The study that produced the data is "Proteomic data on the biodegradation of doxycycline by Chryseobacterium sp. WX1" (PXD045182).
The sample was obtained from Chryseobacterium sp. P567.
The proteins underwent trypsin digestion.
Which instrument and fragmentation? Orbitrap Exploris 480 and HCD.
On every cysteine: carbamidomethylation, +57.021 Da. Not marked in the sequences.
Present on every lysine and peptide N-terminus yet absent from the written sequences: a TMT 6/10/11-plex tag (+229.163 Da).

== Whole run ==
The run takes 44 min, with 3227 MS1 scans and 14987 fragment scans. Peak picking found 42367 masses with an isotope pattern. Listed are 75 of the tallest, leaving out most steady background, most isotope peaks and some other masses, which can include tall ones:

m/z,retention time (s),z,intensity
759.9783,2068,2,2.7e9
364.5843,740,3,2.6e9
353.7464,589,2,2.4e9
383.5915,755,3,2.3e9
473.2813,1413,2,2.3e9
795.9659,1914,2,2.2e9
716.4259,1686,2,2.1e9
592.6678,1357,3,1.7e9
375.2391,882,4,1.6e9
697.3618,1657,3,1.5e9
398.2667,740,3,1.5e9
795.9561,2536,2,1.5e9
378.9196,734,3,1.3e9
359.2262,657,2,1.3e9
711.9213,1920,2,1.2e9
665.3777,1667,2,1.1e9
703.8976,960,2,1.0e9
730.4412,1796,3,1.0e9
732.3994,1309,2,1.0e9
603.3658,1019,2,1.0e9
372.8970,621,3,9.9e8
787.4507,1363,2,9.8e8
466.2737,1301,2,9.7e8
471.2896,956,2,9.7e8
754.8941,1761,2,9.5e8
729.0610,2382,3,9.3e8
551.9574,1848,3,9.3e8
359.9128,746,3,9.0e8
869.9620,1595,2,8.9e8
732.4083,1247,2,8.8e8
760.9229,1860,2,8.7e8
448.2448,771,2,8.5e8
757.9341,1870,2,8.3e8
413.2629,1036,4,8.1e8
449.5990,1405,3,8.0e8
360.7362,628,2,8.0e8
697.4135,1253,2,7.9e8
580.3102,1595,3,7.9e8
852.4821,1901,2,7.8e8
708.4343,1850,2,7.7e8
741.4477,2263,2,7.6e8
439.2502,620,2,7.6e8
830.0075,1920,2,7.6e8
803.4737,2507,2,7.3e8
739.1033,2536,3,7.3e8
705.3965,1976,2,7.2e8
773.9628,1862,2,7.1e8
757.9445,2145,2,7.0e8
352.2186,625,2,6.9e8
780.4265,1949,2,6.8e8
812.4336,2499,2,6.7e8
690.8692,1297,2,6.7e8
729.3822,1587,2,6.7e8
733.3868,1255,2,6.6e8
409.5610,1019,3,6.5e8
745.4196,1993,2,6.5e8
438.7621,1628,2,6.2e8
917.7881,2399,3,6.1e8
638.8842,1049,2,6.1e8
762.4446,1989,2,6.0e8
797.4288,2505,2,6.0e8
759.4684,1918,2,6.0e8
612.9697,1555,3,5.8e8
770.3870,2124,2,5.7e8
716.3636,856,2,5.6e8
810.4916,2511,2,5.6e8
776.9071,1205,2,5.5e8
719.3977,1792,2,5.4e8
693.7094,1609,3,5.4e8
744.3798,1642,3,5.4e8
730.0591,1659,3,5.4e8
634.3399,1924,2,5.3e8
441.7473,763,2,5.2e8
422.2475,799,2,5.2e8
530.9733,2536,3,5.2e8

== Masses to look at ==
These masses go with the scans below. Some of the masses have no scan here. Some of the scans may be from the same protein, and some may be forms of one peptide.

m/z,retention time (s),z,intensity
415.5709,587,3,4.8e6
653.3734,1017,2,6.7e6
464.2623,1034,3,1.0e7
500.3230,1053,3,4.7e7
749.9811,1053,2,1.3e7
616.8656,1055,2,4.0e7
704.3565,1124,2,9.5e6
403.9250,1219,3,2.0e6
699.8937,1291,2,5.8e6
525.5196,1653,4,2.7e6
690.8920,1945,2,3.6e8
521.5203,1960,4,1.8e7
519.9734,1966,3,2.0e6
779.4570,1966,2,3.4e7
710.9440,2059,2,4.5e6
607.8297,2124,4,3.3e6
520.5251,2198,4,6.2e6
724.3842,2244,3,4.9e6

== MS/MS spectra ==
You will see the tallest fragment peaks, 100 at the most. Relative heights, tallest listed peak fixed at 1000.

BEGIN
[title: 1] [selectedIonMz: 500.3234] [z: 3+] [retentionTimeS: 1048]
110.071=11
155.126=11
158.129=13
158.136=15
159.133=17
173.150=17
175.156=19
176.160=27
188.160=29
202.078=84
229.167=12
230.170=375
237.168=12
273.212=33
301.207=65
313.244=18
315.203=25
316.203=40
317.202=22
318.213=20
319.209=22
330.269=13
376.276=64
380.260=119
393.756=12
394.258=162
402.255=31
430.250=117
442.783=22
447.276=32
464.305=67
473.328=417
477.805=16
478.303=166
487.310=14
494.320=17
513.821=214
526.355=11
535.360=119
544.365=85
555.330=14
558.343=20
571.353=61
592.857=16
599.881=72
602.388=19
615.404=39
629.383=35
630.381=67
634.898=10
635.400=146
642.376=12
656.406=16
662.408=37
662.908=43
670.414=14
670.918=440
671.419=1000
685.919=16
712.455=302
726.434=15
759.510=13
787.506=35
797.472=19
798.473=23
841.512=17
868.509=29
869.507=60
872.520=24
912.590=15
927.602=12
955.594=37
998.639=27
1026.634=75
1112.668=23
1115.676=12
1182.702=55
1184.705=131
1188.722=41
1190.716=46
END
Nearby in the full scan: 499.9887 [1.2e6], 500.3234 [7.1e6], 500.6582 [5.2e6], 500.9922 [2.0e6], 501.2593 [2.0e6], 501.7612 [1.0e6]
Matched peaks:
- 376.276: y(1)+ +K
- 473.328: y(2)+ +P
- 237.168: y(2)++
- 544.365: y(3)+ +A
- 615.404: y(4)+ +A
- 712.455: y(5)+ +P
- 535.360: y(6)++ +K
- 599.881: y(7)++ +E
- 301.207: b(1)+ +A
- 430.250: b(2)+ +E
- 787.506: b(3)+ +K
- 394.258: b(3)++
- 442.783: b(4)++ +P
- 955.594: b(5)+ +A
- 478.303: b(5)++
- 1026.634: b(6)+ +A
- 513.821: b(6)++
- 526.355: y(3)-H2O+
- 273.212: a(1)+
- 402.255: a(2)+
- 759.510: a(3)+
- 927.602: a(5)+
- 998.639: a(6)+
- 494.320: parent-H2O+++
- 230.170: intact tag
Best candidate: AEKPAAPK
Probability: 0.99
Protein: Uncharacterized protein (EU348_14100, A0A411DPF7, Chryseobacterium indologenes)

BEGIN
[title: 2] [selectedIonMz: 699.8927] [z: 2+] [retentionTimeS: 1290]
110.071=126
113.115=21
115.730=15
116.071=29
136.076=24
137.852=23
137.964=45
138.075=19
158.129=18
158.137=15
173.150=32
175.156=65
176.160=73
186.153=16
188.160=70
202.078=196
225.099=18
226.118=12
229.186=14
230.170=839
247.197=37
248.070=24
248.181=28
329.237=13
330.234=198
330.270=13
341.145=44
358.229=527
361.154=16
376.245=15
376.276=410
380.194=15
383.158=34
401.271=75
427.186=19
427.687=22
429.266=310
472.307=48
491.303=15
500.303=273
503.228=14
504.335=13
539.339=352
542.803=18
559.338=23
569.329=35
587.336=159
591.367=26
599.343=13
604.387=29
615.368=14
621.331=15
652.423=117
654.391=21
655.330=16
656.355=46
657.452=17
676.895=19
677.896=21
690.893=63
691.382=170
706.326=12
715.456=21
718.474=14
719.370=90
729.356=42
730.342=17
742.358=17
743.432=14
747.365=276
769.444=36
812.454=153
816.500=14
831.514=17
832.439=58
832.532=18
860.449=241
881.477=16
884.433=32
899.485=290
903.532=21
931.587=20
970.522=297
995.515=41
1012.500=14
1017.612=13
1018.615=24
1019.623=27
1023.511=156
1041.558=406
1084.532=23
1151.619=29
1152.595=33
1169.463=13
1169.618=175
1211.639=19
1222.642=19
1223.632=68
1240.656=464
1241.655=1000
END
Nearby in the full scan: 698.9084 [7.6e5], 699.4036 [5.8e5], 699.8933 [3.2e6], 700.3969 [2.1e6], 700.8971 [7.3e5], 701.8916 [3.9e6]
Matched peaks:
- 376.276: y(1)+ +K
- 539.339: y(2)+ +Y
- 652.423: y(3)+ +I
- 812.454: y(4)+ +C
- 899.485: y(5)+ +S
- 970.522: y(6)+ +A
- 1041.558: y(7)+ +A
- 358.229: b(1)+ +Q
- 429.266: b(2)+ +A
- 500.303: b(3)+ +A
- 587.336: b(4)+ +S
- 747.365: b(5)+ +C
- 860.449: b(6)+ +I
- 1023.511: b(7)+ +Y
- 881.477: y(5)-H2O+
- 569.329: b(4)-H2O+
- 729.356: b(5)-H2O+
- 730.342: b(5)-NH3+
- 330.234: a(1)+
- 401.271: a(2)+
- 472.307: a(3)+
- 559.338: a(4)+
- 719.370: a(5)+
- 995.515: a(7)+
- 690.893: parent-H2O++
- 691.382: parent-NH3++
- 248.070: internal-SC
- 361.154: internal-SCI
- 136.076: imm. Y
- 230.170: intact tag
Best candidate: QAASCIYK
Probability: 0.99
Protein: SDR family NAD(P)-dependent oxidoreductase (EU348_16805, A0A411DQW2, Chryseobacterium indologenes)

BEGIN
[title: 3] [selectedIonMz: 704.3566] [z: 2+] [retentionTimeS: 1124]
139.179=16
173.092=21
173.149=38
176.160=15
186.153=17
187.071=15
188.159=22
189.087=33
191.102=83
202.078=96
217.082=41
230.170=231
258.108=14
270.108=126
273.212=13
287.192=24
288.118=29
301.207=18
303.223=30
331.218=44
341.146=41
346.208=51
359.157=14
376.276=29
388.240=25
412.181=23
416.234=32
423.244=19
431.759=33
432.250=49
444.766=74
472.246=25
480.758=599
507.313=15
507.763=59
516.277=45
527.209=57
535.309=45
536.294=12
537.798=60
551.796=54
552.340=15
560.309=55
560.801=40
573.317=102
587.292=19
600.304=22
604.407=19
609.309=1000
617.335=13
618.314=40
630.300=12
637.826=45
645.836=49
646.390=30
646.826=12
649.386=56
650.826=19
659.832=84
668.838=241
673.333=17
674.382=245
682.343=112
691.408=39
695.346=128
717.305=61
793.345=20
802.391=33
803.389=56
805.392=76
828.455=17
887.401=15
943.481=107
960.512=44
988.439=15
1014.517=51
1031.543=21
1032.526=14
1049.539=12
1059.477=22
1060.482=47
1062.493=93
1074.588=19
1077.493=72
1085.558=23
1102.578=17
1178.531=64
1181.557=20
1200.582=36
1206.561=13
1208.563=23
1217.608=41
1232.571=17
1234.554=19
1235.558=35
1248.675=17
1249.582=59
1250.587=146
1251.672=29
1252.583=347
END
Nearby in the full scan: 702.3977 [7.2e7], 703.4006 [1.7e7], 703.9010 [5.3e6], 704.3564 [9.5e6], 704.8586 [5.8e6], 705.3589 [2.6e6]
Matched peaks:
- 191.102: y(2)+ +TA
- 717.305: y(8)+
- 1077.493: y(11)+ +GFR
- 331.218: b(1)+ +T
- 388.240: b(2)+ +G
- 535.309: b(3)+ +F
- 691.408: b(4)+ +R
- 423.244: b(6)++ +PG
- 960.512: b(7)+ +D
- 480.758: b(7)++
- 1031.543: b(8)+ +A
- 516.277: b(8)++
- 1102.578: b(9)+ +A
- 551.796: b(9)++
- 1217.608: b(10)+ +D
- 609.309: b(10)++
- 659.832: b(11)++ +T
- 173.092: y(2)-H2O+
- 288.118: y(3)-H2O+
- 359.157: y(4)-H2O+
- 1059.477: y(11)-H2O+
- 674.382: b(4)-NH3+
- 828.455: b(6)-NH3+
- 943.481: b(7)-NH3+
- 472.246: b(7)-NH3++
- 1014.517: b(8)-NH3+
- 507.763: b(8)-NH3++
- 1085.558: b(9)-NH3+
- 1200.582: b(10)-NH3+
- 600.304: b(10)-H2O++
- 650.826: b(11)-H2O++
- 303.223: a(1)+
- 507.313: a(3)+
- 1074.588: a(9)+
- 695.346: parent-H2O++
- 187.071: internal-DA
- 189.087: internal-DT-CO
- 217.082: internal-DT
- 258.108: internal-DAA
- 270.108: internal-PGD
- 341.146: internal-PGDA
- 412.181: internal-PGDAA
- 527.209: internal-PGDAAD
- 230.170: intact tag
Best candidate: TGFRPGDAADTA
Probability: 0.99
Protein: Large ribosomal subunit protein bL17 (rplQ, A0A0N0ZUD8, Chryseobacterium indologenes)

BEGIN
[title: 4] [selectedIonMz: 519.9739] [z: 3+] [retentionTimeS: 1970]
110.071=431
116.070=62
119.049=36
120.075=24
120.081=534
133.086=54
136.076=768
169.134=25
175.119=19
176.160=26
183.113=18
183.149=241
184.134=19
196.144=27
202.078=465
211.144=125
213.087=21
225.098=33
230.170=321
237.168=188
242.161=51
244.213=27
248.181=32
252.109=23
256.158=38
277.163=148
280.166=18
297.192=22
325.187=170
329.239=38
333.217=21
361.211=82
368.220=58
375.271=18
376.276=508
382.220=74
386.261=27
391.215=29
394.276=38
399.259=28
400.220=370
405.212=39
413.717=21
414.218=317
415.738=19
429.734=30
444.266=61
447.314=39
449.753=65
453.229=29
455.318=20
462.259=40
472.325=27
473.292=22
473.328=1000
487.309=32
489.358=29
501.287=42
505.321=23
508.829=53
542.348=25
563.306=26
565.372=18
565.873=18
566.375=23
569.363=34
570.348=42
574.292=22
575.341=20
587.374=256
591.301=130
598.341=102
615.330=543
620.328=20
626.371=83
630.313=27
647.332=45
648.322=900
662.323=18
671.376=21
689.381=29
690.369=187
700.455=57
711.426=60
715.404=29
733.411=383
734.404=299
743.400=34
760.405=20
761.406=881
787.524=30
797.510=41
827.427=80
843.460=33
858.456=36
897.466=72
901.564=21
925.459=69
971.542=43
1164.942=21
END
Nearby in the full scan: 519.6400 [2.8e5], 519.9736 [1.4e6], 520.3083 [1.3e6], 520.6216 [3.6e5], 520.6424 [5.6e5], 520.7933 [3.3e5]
Matched peaks:
- 376.276: y(1)+ +K
- 473.328: y(2)+ +P
- 237.168: y(2)++
- 587.374: y(3)+ +N
- 700.455: y(4)+ +L
- 797.510: y(5)+ +P
- 399.259: y(5)++
- 361.211: b(1)+ +M
- 462.259: b(2)+ +T
- 591.301: b(3)+ +E
- 648.322: b(4)+ +G
- 761.406: b(5)+ +L
- 858.456: b(6)+ +P
- 971.542: b(7)+ +L
- 455.318: y(2)-H2O+
- 569.363: y(3)-H2O+
- 570.348: y(3)-NH3+
- 630.313: b(4)-H2O+
- 743.400: b(5)-H2O+
- 333.217: a(1)+
- 563.306: a(3)+
- 620.328: a(4)+
- 733.411: a(5)+
- 325.187: internal-PLN
- 230.170: intact tag
Best candidate: MTEGLPLNPK
Probability: 0.99
Protein: a variant or close relative of SDR family NAD(P)-dependent oxidoreductase (EU348_16805, A0A411DQW2, Chryseobacterium indologenes)

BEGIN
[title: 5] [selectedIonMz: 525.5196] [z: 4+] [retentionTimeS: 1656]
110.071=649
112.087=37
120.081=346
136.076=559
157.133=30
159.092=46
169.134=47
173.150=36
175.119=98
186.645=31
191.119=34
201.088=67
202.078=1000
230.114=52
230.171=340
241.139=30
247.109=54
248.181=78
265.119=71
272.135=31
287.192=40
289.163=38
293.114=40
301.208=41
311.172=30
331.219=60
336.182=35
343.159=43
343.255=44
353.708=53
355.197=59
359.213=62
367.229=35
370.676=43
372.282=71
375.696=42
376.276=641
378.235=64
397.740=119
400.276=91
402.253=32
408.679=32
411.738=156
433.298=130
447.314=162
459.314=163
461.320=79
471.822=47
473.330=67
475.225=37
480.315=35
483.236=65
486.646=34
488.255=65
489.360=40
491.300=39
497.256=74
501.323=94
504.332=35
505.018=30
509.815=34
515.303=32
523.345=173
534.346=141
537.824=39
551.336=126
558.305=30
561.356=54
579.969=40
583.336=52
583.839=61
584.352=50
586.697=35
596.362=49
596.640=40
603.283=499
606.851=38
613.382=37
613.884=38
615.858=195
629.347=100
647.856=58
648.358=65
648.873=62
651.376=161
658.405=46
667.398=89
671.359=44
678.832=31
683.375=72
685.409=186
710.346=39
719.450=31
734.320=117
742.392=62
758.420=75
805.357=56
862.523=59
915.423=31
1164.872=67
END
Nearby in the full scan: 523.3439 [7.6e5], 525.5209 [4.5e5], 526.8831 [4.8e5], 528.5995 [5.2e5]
Matched peaks:
- 376.276: y(1)+ +K
- 523.345: y(2)+ +F
- 862.523: y(5)+ +PIE
- 509.815: y(6)++ +R
- 583.336: y(7)++ +M[Oxidation]
- 647.856: y(8)++ +E
- 683.375: y(9)++ +A
- 359.213: b(1)+ +E
- 488.255: b(2)+ +E
- 603.283: b(3)+ +D
- 734.320: b(4)+ +M
- 805.357: b(5)+ +A
- 551.336: y(7)-CH4SO++
- 615.858: y(8)-CH4SO++
- 651.376: y(9)-CH4SO++
- 331.219: a(1)+
- 112.087: imm. R-NH3
- 120.081: imm. F
- 230.171: intact tag
- 583.839: y(7)++ 13C
- 648.358: y(8)++ 13C
Best candidate: EEDMAEM[Oxidation]RPIEFK
Probability: 0.99
Protein: S9 family peptidase (EU348_09810, A0A411DM74, Chryseobacterium indologenes)

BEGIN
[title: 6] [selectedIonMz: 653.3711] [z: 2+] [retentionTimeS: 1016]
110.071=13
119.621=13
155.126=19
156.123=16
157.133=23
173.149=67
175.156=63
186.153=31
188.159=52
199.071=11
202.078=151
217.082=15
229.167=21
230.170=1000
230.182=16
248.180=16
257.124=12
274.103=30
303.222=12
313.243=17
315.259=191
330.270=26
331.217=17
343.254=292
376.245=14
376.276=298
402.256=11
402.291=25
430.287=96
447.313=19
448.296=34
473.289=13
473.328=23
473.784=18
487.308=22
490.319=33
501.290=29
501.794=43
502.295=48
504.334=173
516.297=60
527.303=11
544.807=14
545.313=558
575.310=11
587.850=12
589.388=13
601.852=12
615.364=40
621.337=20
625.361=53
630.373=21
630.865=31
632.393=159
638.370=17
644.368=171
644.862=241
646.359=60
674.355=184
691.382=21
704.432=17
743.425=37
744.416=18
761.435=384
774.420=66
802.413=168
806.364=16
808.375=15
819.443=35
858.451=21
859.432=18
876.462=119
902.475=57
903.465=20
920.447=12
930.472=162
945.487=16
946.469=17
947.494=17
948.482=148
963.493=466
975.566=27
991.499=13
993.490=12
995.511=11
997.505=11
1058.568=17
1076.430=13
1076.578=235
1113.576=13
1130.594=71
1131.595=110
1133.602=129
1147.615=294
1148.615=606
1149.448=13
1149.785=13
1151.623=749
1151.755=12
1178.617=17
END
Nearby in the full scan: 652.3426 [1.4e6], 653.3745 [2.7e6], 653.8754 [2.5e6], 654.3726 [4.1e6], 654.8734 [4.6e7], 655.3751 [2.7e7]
Matched peaks:
- 376.276: y(1)+ +K
- 504.334: y(2)+ +Q
- 632.393: y(3)+ +Q
- 761.435: y(4)+ +E
- 876.462: y(5)+ +D
- 963.493: y(6)+ +S
- 343.254: b(1)+ +L
- 430.287: b(2)+ +S
- 545.313: b(3)+ +D
- 674.355: b(4)+ +E
- 802.413: b(5)+ +Q
- 930.472: b(6)+ +Q
- 487.308: y(2)-NH3+
- 615.364: y(3)-NH3+
- 743.425: y(4)-H2O+
- 744.416: y(4)-NH3+
- 858.451: y(5)-H2O+
- 859.432: y(5)-NH3+
- 945.487: y(6)-H2O+
- 946.469: y(6)-NH3+
- 527.303: b(3)-H2O+
- 315.259: a(1)+
- 402.291: a(2)+
- 646.359: a(4)+
- 774.420: a(5)+
- 902.475: a(6)+
- 644.368: parent-H2O++
- 644.862: parent-NH3++
- 257.124: internal-QQ
- 230.170: intact tag
Best candidate: LSDEQQK
Probability: 0.99
Protein: Malate dehydrogenase (EU348_04575, A0A411DJG6, Chryseobacterium indologenes)

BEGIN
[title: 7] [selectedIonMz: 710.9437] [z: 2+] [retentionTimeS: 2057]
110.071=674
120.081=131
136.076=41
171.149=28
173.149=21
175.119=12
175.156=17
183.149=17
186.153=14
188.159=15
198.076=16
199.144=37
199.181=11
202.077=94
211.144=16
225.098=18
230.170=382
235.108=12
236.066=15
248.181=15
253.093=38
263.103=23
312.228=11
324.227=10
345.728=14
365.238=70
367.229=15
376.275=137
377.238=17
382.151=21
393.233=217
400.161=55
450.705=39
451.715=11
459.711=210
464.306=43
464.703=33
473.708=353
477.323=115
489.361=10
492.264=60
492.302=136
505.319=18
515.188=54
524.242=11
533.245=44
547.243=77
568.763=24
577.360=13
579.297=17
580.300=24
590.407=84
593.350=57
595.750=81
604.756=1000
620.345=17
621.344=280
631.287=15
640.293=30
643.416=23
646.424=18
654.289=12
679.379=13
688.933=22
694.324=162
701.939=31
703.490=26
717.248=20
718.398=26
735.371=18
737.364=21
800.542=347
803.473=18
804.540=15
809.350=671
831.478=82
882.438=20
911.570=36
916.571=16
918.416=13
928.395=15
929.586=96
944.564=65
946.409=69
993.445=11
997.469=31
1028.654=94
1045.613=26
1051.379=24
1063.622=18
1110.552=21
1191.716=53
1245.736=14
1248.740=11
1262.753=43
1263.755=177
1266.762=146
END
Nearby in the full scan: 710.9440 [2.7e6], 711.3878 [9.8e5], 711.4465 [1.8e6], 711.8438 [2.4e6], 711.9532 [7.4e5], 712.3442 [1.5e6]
Matched peaks:
- 376.275: y(1)+ +K
- 477.323: y(2)+ +T
- 590.407: y(3)+ +L
- 703.490: y(4)+ +L
- 800.542: y(5)+ +P
- 929.586: y(6)+ +E
- 1028.654: y(7)+ +V
- 393.233: b(1)+ +Y
- 492.302: b(2)+ +V
- 621.344: b(3)+ +E
- 718.398: b(4)+ +P
- 831.478: b(5)+ +L
- 944.564: b(6)+ +L
- 1045.613: b(7)+ +T
- 911.570: y(6)-H2O+
- 365.238: a(1)+
- 464.306: a(2)+
- 593.350: a(3)+
- 916.571: a(6)+
- 701.939: parent-H2O++
- 324.227: internal-PLL
- 136.076: imm. Y
- 230.170: intact tag
Best candidate: YVEPLLTK
Probability: 0.99
Protein: Large ribosomal subunit protein bL17 (rplQ, A0A0N0ZUD8, Chryseobacterium indologenes)

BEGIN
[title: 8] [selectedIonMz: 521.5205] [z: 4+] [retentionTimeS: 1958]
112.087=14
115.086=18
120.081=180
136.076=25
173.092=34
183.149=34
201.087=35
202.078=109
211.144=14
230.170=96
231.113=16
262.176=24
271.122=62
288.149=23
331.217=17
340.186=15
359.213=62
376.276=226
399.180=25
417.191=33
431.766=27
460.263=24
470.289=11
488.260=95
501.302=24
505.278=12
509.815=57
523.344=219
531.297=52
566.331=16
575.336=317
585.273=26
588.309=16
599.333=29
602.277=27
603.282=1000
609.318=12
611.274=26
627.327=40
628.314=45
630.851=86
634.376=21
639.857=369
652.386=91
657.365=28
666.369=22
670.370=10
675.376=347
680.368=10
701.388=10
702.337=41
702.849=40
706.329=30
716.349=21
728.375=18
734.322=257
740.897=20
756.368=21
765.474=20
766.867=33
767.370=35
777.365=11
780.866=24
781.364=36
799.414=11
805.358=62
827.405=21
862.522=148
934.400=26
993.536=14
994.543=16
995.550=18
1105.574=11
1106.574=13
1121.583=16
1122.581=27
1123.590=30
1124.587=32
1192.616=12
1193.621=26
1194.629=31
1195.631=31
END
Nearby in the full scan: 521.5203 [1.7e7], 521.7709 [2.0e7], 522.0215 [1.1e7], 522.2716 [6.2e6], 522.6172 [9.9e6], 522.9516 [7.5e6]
Relative to scan 5, the neutral mass is about 16.00 Da lighter. The peaks in common include that scan's b(2)+, b(3)+, b(4)+, b(5)+, y(1)+, y(2)+, y(5)+ and y(6)++. Shifted by that mass, divided by the ion's charge: that scan's y(7)++ to 575.336, y(8)++ to 639.857, y(9)++ to 675.376.
Matched peaks:
- 376.276: y(1)+ +K
- 523.344: y(2)+ +F
- 262.176: y(2)++
- 652.386: y(3)+ +E
- 765.474: y(4)+ +I
- 862.522: y(5)+ +P
- 431.766: y(5)++
- 509.815: y(6)++ +R
- 575.336: y(7)++ +M
- 639.857: y(8)++ +E
- 675.376: y(9)++ +A
- 740.897: y(10)++ +M
- 359.213: b(1)+ +E
- 488.260: b(2)+ +E
- 603.282: b(3)+ +D
- 734.322: b(4)+ +M
- 805.358: b(5)+ +A
- 934.400: b(6)+ +E
- 611.274: b(8)++ +MR
- 716.349: b(10)++ +PI
- 780.866: b(11)++ +E
- 634.376: y(3)-H2O+
- 501.302: y(6)-NH3++
- 566.331: y(7)-H2O++
- 630.851: y(8)-H2O++
- 666.369: y(9)-H2O++
- 585.273: b(3)-H2O+
- 331.217: a(1)+
- 460.263: a(2)+
- 706.329: a(4)+
- 777.365: a(5)+
- 173.092: internal-AE-CO
- 183.149: internal-PI-CO
- 201.087: internal-AE
- 211.144: internal-PI
- 288.149: internal-MR
- 340.186: internal-PIE
- 399.180: internal-EMR-H2O
- 417.191: internal-EMR
- 112.087: imm. R-NH3
- 120.081: imm. F
- 230.170: intact tag
- 781.364: b(11)++ 13C
Best candidate: EEDMAEMRPIEFK
Probability: 0.99
Protein: S9 family peptidase (EU348_09810, A0A411DM74, Chryseobacterium indologenes)

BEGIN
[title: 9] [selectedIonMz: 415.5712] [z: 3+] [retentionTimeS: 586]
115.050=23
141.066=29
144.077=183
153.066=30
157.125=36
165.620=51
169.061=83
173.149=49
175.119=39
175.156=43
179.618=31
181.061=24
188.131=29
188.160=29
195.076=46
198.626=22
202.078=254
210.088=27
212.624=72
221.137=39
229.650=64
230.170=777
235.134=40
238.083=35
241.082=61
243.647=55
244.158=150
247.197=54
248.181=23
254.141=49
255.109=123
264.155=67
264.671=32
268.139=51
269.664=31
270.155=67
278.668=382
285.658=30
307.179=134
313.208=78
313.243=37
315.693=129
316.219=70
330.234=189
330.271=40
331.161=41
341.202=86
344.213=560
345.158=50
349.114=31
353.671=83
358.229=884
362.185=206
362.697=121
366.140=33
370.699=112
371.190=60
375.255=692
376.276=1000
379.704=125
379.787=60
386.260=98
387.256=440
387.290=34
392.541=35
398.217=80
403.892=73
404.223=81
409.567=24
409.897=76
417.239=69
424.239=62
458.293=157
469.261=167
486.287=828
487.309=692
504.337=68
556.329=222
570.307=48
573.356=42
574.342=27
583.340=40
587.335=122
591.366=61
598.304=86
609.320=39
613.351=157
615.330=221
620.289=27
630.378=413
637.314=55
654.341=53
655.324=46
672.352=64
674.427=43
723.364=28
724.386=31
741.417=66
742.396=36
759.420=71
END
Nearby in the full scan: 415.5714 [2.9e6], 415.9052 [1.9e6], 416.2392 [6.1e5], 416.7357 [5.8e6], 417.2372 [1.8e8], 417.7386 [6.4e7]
Matched peaks:
- 376.276: y(1)+ +K
- 504.337: y(2)+ +Q
- 573.356: y(3)+ +S[Dehydrated]
- 630.378: y(4)+ +G
- 315.693: y(4)++
- 759.420: y(5)+ +E
- 358.229: b(1)+ +Q
- 486.287: b(2)+ +Q
- 615.330: b(3)+ +E
- 672.352: b(4)+ +G
- 487.309: y(2)-NH3+
- 244.158: y(2)-NH3++
- 556.329: y(3)-NH3+
- 278.668: y(3)-NH3++
- 613.351: y(4)-NH3+
- 307.179: y(4)-NH3++
- 742.396: y(5)-NH3+
- 469.261: b(2)-NH3+
- 598.304: b(3)-NH3+
- 654.341: b(4)-H2O+
- 655.324: b(4)-NH3+
- 723.364: b(5)-H2O+
- 330.234: a(1)+
- 458.293: a(2)+
- 587.335: a(3)+
- 409.567: parent-H2O+++
- 409.897: parent-NH3+++
- 255.109: internal-GS[Dehydrated]Q
- 230.170: intact tag
Best candidate: QQEGS[Dehydrated]QK
Probability: 0.85
Protein: TlpA family protein disulfide reductase (EU348_20220, A0A411DSN1, Chryseobacterium indologenes)

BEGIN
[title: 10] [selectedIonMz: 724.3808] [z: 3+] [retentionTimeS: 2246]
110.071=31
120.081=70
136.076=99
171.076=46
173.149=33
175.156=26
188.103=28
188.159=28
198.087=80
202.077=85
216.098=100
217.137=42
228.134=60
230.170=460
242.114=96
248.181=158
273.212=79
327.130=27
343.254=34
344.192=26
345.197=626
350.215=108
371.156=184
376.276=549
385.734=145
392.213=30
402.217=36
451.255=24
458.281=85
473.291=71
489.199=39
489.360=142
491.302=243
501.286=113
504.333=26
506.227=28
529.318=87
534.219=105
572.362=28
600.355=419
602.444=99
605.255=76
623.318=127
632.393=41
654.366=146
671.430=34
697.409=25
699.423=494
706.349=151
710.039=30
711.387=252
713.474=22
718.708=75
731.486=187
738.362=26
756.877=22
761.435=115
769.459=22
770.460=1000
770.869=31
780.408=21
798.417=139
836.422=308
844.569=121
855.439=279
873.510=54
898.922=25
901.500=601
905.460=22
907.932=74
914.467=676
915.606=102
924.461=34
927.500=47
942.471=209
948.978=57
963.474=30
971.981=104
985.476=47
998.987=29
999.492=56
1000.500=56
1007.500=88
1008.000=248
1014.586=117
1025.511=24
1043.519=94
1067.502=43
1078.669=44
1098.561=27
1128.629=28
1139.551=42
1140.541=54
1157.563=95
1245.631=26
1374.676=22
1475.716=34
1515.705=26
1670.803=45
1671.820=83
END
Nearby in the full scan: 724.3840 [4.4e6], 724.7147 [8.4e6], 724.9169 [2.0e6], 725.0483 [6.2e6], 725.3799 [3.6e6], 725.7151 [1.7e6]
Against scan 6, this peptide measures about 865.39 Da heavier. Recurring here: that scan's y(1)+, y(2)+ and y(3)+.
Matched peaks:
- 376.276: y(1)+ +K
- 504.333: y(2)+ +Q
- 632.393: y(3)+ +Q
- 392.213: y(4)++ +E[Cation:Na]
- 985.476: y(6)+ +SD
- 1098.561: y(7)+ +L
- 1245.631: y(8)+ +F
- 623.318: y(8)++
- 1374.676: y(9)+ +E
- 1475.716: y(10)+ +T
- 738.362: y(10)++
- 836.422: y(12)++ +PV
- 914.467: y(14)++ +GV
- 905.460: y(14)-H2O++
- 718.708: parent-NH3+++
- 120.081: imm. F
- 230.170: intact tag
Best candidate: NGVPVTEFLSDEQQK and a sodium ion in place of a proton (+21.982 Da), position not fixed by the fragments
Probability: 0.90
Protein: Malate dehydrogenase (EU348_04575, A0A411DJG6, Chryseobacterium indologenes)

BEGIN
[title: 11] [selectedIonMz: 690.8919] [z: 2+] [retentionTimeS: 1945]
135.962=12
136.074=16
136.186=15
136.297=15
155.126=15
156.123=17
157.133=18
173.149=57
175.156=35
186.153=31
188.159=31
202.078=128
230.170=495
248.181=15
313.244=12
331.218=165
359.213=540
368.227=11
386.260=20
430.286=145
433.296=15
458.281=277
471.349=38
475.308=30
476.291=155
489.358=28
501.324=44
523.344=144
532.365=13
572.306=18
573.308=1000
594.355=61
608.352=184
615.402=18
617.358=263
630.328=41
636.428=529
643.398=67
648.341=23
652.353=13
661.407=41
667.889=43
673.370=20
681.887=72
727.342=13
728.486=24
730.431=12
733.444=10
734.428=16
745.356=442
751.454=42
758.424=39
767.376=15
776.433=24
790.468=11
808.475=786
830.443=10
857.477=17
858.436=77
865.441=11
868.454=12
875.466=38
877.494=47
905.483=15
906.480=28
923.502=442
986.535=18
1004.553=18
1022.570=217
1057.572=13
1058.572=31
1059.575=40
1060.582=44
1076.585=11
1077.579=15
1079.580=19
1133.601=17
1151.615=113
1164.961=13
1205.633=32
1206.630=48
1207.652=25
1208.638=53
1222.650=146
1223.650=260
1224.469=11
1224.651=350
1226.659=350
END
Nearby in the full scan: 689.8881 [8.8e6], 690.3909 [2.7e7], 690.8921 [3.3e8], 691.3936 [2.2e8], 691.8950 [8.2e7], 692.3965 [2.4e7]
Matched peaks:
- 523.344: y(2)+ +KF
- 636.428: y(3)+ +L
- 751.454: y(4)+ +D
- 808.475: y(5)+ +G
- 923.502: y(6)+ +N[Deamidated]
- 1022.570: y(7)+ +V
- 359.213: b(1)+ +E
- 458.281: b(2)+ +V
- 573.308: b(3)+ +N[Deamidated]
- 630.328: b(4)+ +G
- 745.356: b(5)+ +D
- 858.436: b(6)+ +L
- 608.352: b(7)++ +K
- 733.444: y(4)-H2O+
- 734.428: y(4)-NH3+
- 790.468: y(5)-H2O+
- 906.480: y(6)-NH3+
- 1004.553: y(7)-H2O+
- 727.342: b(5)-H2O+
- 331.218: a(1)+
- 430.286: a(2)+
- 830.443: a(6)+
- 681.887: parent-H2O++
- 471.349: internal-LK
- 643.398: internal-GDLK
- 230.170: intact tag
Best candidate: EVN[Deamidated]GDLKF
Probability: 0.99
Protein: Malate dehydrogenase (EU348_04575, A0A411DJG6, Chryseobacterium indologenes)

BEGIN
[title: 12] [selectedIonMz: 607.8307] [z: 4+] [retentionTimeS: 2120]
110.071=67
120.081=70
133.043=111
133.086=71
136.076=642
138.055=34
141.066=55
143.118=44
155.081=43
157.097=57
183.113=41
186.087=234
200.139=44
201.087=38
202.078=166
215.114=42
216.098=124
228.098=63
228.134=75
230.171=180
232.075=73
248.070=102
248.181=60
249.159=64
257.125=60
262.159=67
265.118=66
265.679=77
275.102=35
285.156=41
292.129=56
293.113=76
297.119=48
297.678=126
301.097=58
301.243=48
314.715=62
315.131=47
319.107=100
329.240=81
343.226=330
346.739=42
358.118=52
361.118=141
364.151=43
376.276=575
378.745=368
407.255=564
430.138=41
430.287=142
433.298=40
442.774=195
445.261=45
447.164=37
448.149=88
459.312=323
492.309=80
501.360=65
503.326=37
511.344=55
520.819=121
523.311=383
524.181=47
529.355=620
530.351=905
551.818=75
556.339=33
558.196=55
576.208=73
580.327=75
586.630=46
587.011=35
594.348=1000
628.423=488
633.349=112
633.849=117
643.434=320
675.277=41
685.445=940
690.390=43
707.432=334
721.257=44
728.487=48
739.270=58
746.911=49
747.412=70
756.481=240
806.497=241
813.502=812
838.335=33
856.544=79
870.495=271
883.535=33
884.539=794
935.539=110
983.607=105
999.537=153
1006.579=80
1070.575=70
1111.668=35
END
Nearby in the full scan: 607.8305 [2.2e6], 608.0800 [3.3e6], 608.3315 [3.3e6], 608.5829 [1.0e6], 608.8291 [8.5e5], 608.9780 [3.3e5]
Matched peaks:
- 376.276: y(1)+ +K
- 523.311: y(2)+ +M[Oxidation]
- 262.159: y(2)++
- 594.348: y(3)+ +A
- 297.678: y(3)++
- 707.432: y(4)+ +I
- 870.495: y(5)+ +Y
- 999.537: y(6)+ +E
- 1070.575: y(7)+ +A
- 329.240: b(1)+ +V
- 430.287: b(2)+ +T
- 529.355: b(3)+ +V
- 628.423: b(4)+ +V
- 685.445: b(5)+ +G
- 756.481: b(6)+ +A
- 813.502: b(7)+ +G
- 884.539: b(8)+ +A
- 983.607: b(9)+ +V
- 1111.668: b(11)+ +GA
- 459.312: y(2)-CH4SO+
- 530.351: y(3)-CH4SO+
- 265.679: y(3)-CH4SO++
- 643.434: y(4)-CH4SO+
- 806.497: y(5)-CH4SO+
- 935.539: y(6)-CH4SO+
- 1006.579: y(7)-CH4SO+
- 511.344: b(3)-H2O+
- 301.243: a(1)+
- 501.360: a(3)+
- 728.487: a(6)+
- 856.544: a(8)+
- 157.097: internal-VG
- 186.087: internal-GAG
- 201.087: internal-AE
- 216.098: internal-GAS
- 228.134: internal-VGA
- 232.075: internal-CA
- 248.070: internal-SC
- 257.125: internal-GAGA
- 265.118: internal-EY-CO
- 275.102: internal-EY-H2O
- 285.156: internal-VGAG
- 293.113: internal-EY
- 301.097: internal-ASC-H2O
- 319.107: internal-ASC
- 361.118: internal-CAE
- 364.151: internal-AEY
- 448.149: internal-SCAE
- 524.181: internal-CAEY
- 133.043: imm. C(cam)
- 136.076: imm. Y
- 230.171: intact tag
Best candidate: VTVVGAGAVGASCAEYIAM[Oxidation]K
Probability: 0.99
Protein: Malate dehydrogenase (EU348_04575, A0A411DJG6, Chryseobacterium indologenes)

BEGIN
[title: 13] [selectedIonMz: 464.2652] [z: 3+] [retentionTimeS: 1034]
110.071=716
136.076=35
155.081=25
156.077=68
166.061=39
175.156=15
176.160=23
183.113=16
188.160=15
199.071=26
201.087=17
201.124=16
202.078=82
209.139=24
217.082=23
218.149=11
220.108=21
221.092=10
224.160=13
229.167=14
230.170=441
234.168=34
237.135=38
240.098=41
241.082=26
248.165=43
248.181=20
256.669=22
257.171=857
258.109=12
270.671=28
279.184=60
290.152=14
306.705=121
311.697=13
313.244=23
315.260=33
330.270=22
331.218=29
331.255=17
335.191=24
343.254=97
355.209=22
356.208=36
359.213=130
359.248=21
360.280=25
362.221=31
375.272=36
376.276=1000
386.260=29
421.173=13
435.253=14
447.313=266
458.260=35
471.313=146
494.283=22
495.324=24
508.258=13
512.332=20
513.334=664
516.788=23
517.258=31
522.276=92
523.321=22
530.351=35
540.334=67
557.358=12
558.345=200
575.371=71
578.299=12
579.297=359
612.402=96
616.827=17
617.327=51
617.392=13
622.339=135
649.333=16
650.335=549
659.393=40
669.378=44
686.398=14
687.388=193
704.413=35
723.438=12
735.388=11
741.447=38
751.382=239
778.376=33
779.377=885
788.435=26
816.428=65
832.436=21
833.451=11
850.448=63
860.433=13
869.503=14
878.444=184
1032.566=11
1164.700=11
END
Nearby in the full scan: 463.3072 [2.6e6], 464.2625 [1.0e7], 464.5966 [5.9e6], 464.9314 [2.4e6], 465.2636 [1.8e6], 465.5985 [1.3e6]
Matched peaks:
- 376.276: y(1)+ +K
- 513.334: y(2)+ +H
- 257.171: y(2)++
- 612.402: y(3)+ +V
- 306.705: y(3)++
- 741.447: y(4)+ +E
- 869.503: y(6)+ +GA
- 435.253: y(6)++
- 1032.566: y(7)+ +Y
- 516.788: y(7)++
- 359.213: b(1)+ +E
- 522.276: b(2)+ +Y
- 579.297: b(3)+ +G
- 650.335: b(4)+ +A
- 779.377: b(5)+ +E
- 878.444: b(6)+ +V
- 508.258: b(7)++ +H
- 359.248: y(1)-NH3+
- 495.324: y(2)-H2O+
- 723.438: y(4)-H2O+
- 362.221: y(4)-H2O++
- 860.433: b(6)-H2O+
- 331.218: a(1)+
- 494.283: a(2)+
- 622.339: a(4)+
- 751.382: a(5)+
- 850.448: a(6)+
- 458.260: parent-H2O+++
- 201.087: internal-AE
- 209.139: internal-VH-CO
- 221.092: internal-YG
- 237.135: internal-VH
- 240.098: internal-GAE-H2O
- 258.109: internal-GAE
- 421.173: internal-YGAE
- 110.071: imm. H
- 136.076: imm. Y
- 230.170: intact tag
Best candidate: EYGAEVHK
Probability: 0.90
Protein: NAD(P)/FAD-dependent oxidoreductase (QX233_17150, A0AAJ1R8I7, Chryseobacterium gambrini)

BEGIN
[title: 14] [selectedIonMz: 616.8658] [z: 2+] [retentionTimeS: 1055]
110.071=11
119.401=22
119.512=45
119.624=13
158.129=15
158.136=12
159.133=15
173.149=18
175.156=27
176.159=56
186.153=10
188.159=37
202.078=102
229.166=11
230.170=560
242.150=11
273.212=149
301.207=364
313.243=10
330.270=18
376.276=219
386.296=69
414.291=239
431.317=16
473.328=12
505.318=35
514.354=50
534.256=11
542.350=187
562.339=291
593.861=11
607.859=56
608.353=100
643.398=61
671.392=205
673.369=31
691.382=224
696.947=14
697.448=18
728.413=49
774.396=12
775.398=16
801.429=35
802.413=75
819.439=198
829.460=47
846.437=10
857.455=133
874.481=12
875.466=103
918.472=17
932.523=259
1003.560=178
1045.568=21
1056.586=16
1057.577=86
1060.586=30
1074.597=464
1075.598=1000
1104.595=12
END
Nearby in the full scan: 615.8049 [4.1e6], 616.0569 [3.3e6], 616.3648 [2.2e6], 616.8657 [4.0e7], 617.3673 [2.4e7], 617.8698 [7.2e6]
Matched peaks:
- 376.276: y(1)+ +K
- 505.318: y(2)+ +E
- 562.339: y(3)+ +G
- 691.382: y(4)+ +E
- 819.439: y(5)+ +Q
- 932.523: y(6)+ +L
- 301.207: b(1)+ +A
- 414.291: b(2)+ +L
- 542.350: b(3)+ +Q
- 671.392: b(4)+ +E
- 728.413: b(5)+ +G
- 857.455: b(6)+ +E
- 673.369: y(4)-H2O+
- 801.429: y(5)-H2O+
- 802.413: y(5)-NH3+
- 273.212: a(1)+
- 386.296: a(2)+
- 514.354: a(3)+
- 643.398: a(4)+
- 829.460: a(6)+
- 607.859: parent-H2O++
- 608.353: parent-NH3++
- 242.150: internal-LQ
- 230.170: intact tag
Best candidate: ALQEGEK
Probability: 0.95
Protein: SDR family NAD(P)-dependent oxidoreductase (EU348_16805, A0A411DQW2, Chryseobacterium indologenes)

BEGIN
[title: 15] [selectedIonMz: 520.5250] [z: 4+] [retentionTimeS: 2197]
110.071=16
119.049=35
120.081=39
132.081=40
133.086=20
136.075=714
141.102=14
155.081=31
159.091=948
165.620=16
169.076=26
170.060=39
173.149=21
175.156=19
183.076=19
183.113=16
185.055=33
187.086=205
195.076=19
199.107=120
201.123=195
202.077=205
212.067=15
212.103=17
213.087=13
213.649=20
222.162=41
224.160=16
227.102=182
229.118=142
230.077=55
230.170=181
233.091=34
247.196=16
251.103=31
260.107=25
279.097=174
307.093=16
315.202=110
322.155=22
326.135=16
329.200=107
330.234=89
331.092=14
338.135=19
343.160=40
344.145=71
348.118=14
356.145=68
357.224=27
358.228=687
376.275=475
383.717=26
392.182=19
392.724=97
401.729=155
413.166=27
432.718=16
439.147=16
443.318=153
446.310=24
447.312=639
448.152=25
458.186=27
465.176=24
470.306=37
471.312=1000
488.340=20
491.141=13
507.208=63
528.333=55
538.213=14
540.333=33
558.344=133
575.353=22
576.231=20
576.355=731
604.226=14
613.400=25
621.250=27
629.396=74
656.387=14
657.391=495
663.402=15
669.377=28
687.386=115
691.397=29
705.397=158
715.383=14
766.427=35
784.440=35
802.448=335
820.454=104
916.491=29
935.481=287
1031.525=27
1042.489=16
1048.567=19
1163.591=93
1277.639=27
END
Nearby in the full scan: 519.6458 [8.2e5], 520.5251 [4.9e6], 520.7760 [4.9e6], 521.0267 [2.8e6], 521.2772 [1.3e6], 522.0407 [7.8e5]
Matched peaks:
- 376.275: y(1)+ +K
- 447.312: y(2)+ +A
- 224.160: y(2)++
- 576.355: y(3)+ +E
- 705.397: y(4)+ +E
- 802.448: y(5)+ +P
- 401.729: y(5)++
- 916.491: y(6)+ +N
- 1031.525: y(7)+ +D
- 358.228: b(1)+ +Q
- 471.312: b(2)+ +I
- 657.391: b(3)+ +W
- 820.454: b(4)+ +Y
- 935.481: b(5)+ +D
- 1048.567: b(6)+ +L
- 1163.591: b(7)+ +D
- 1277.639: b(8)+ +N
- 558.344: y(3)-H2O+
- 687.386: y(4)-H2O+
- 784.440: y(5)-H2O+
- 392.724: y(5)-H2O++
- 330.234: a(1)+
- 443.318: a(2)+
- 629.396: a(3)+
- 199.107: internal-PE-CO
- 201.123: internal-DL-CO
- 212.103: internal-NP
- 227.102: internal-PE
- 229.118: internal-DL
- 230.077: internal-DN
- 251.103: internal-YD-CO
- 279.097: internal-YD
- 338.135: internal-PEE-H2O
- 343.160: internal-LDN
- 344.145: internal-DLD
- 356.145: internal-PEE
- 392.182: internal-YDL
- 458.186: internal-DLDN
- 465.176: internal-WYD
- 507.208: internal-YDLD
- 136.075: imm. Y
- 159.091: imm. W
- 230.170: intact tag
Best candidate: QIWYDLDNPEEAK
Probability: 0.99
Protein: S9 family peptidase (EU348_09810, A0A411DM74, Chryseobacterium indologenes)

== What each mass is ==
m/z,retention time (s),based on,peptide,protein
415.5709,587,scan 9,QQEGS[Dehydrated]QK,TlpA family protein disulfide reductase (A0A411DSN1)
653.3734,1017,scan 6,LSDEQQK,Malate dehydrogenase (A0A411DJG6)
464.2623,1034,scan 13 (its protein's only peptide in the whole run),EYGAEVHK,NAD(P)/FAD-dependent oxidoreductase (A0AAJ1R8I7) (rests on one peptide)
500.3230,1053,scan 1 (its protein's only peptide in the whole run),AEKPAAPK,Uncharacterized protein (A0A411DPF7) (rests on one peptide)
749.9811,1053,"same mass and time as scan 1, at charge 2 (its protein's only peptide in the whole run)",AEKPAAPK,Uncharacterized protein (A0A411DPF7) (rests on one peptide)
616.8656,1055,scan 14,ALQEGEK,SDR family NAD(P)-dependent oxidoreductase (A0A411DQW2)
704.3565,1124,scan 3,TGFRPGDAADTA,rplQ
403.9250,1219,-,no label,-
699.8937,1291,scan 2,QAASCIYK,SDR family NAD(P)-dependent oxidoreductase (A0A411DQW2)
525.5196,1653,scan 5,EEDMAEM[Oxidation]RPIEFK,S9 family peptidase (A0A411DM74)
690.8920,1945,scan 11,EVN[Deamidated]GDLKF,Malate dehydrogenase (A0A411DJG6)
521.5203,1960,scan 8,EEDMAEMRPIEFK,S9 family peptidase (A0A411DM74)
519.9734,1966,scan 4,MTEGLPLNPK,a variant or close relative of SDR family NAD(P)-dependent oxidoreductase (A0A411DQW2)
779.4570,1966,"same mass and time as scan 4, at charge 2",MTEGLPLNPK,a variant or close relative of SDR family NAD(P)-dependent oxidoreductase (A0A411DQW2)
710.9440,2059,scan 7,YVEPLLTK,rplQ
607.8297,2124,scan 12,VTVVGAGAVGASCAEYIAM[Oxidation]K,Malate dehydrogenase (A0A411DJG6)
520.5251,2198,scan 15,QIWYDLDNPEEAK,S9 family peptidase (A0A411DM74)
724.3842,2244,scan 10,"NGVPVTEFLSDEQQK, carrying a sodium ion in place of a proton (+21.982 Da) at an undetermined site",Malate dehydrogenase (A0A411DJG6)

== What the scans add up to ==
- Scans 2, 4 and 14: 3 peptides of SDR family NAD(P)-dependent oxidoreductase (EU348_16805, A0A411DQW2, Chryseobacterium indologenes) or of its close relatives.
- Scans 3 and 7: 2 peptides of Large ribosomal subunit protein bL17 (rplQ, A0A0N0ZUD8, Chryseobacterium indologenes). These scans cover residues 47-54 and 100-111 of its 175 residues.
- Scans 5, 8 and 15: 2 peptides of S9 family peptidase (EU348_09810, A0A411DM74, Chryseobacterium indologenes). These scans cover residues 400-412 and 572-584 of its 667 residues.
- Scans 6, 10, 11 and 12: 4 peptides of Malate dehydrogenase (EU348_04575, A0A411DJG6, Chryseobacterium indologenes). These scans cover residues 3-22, 190-204 and 301-308 of its 308 residues.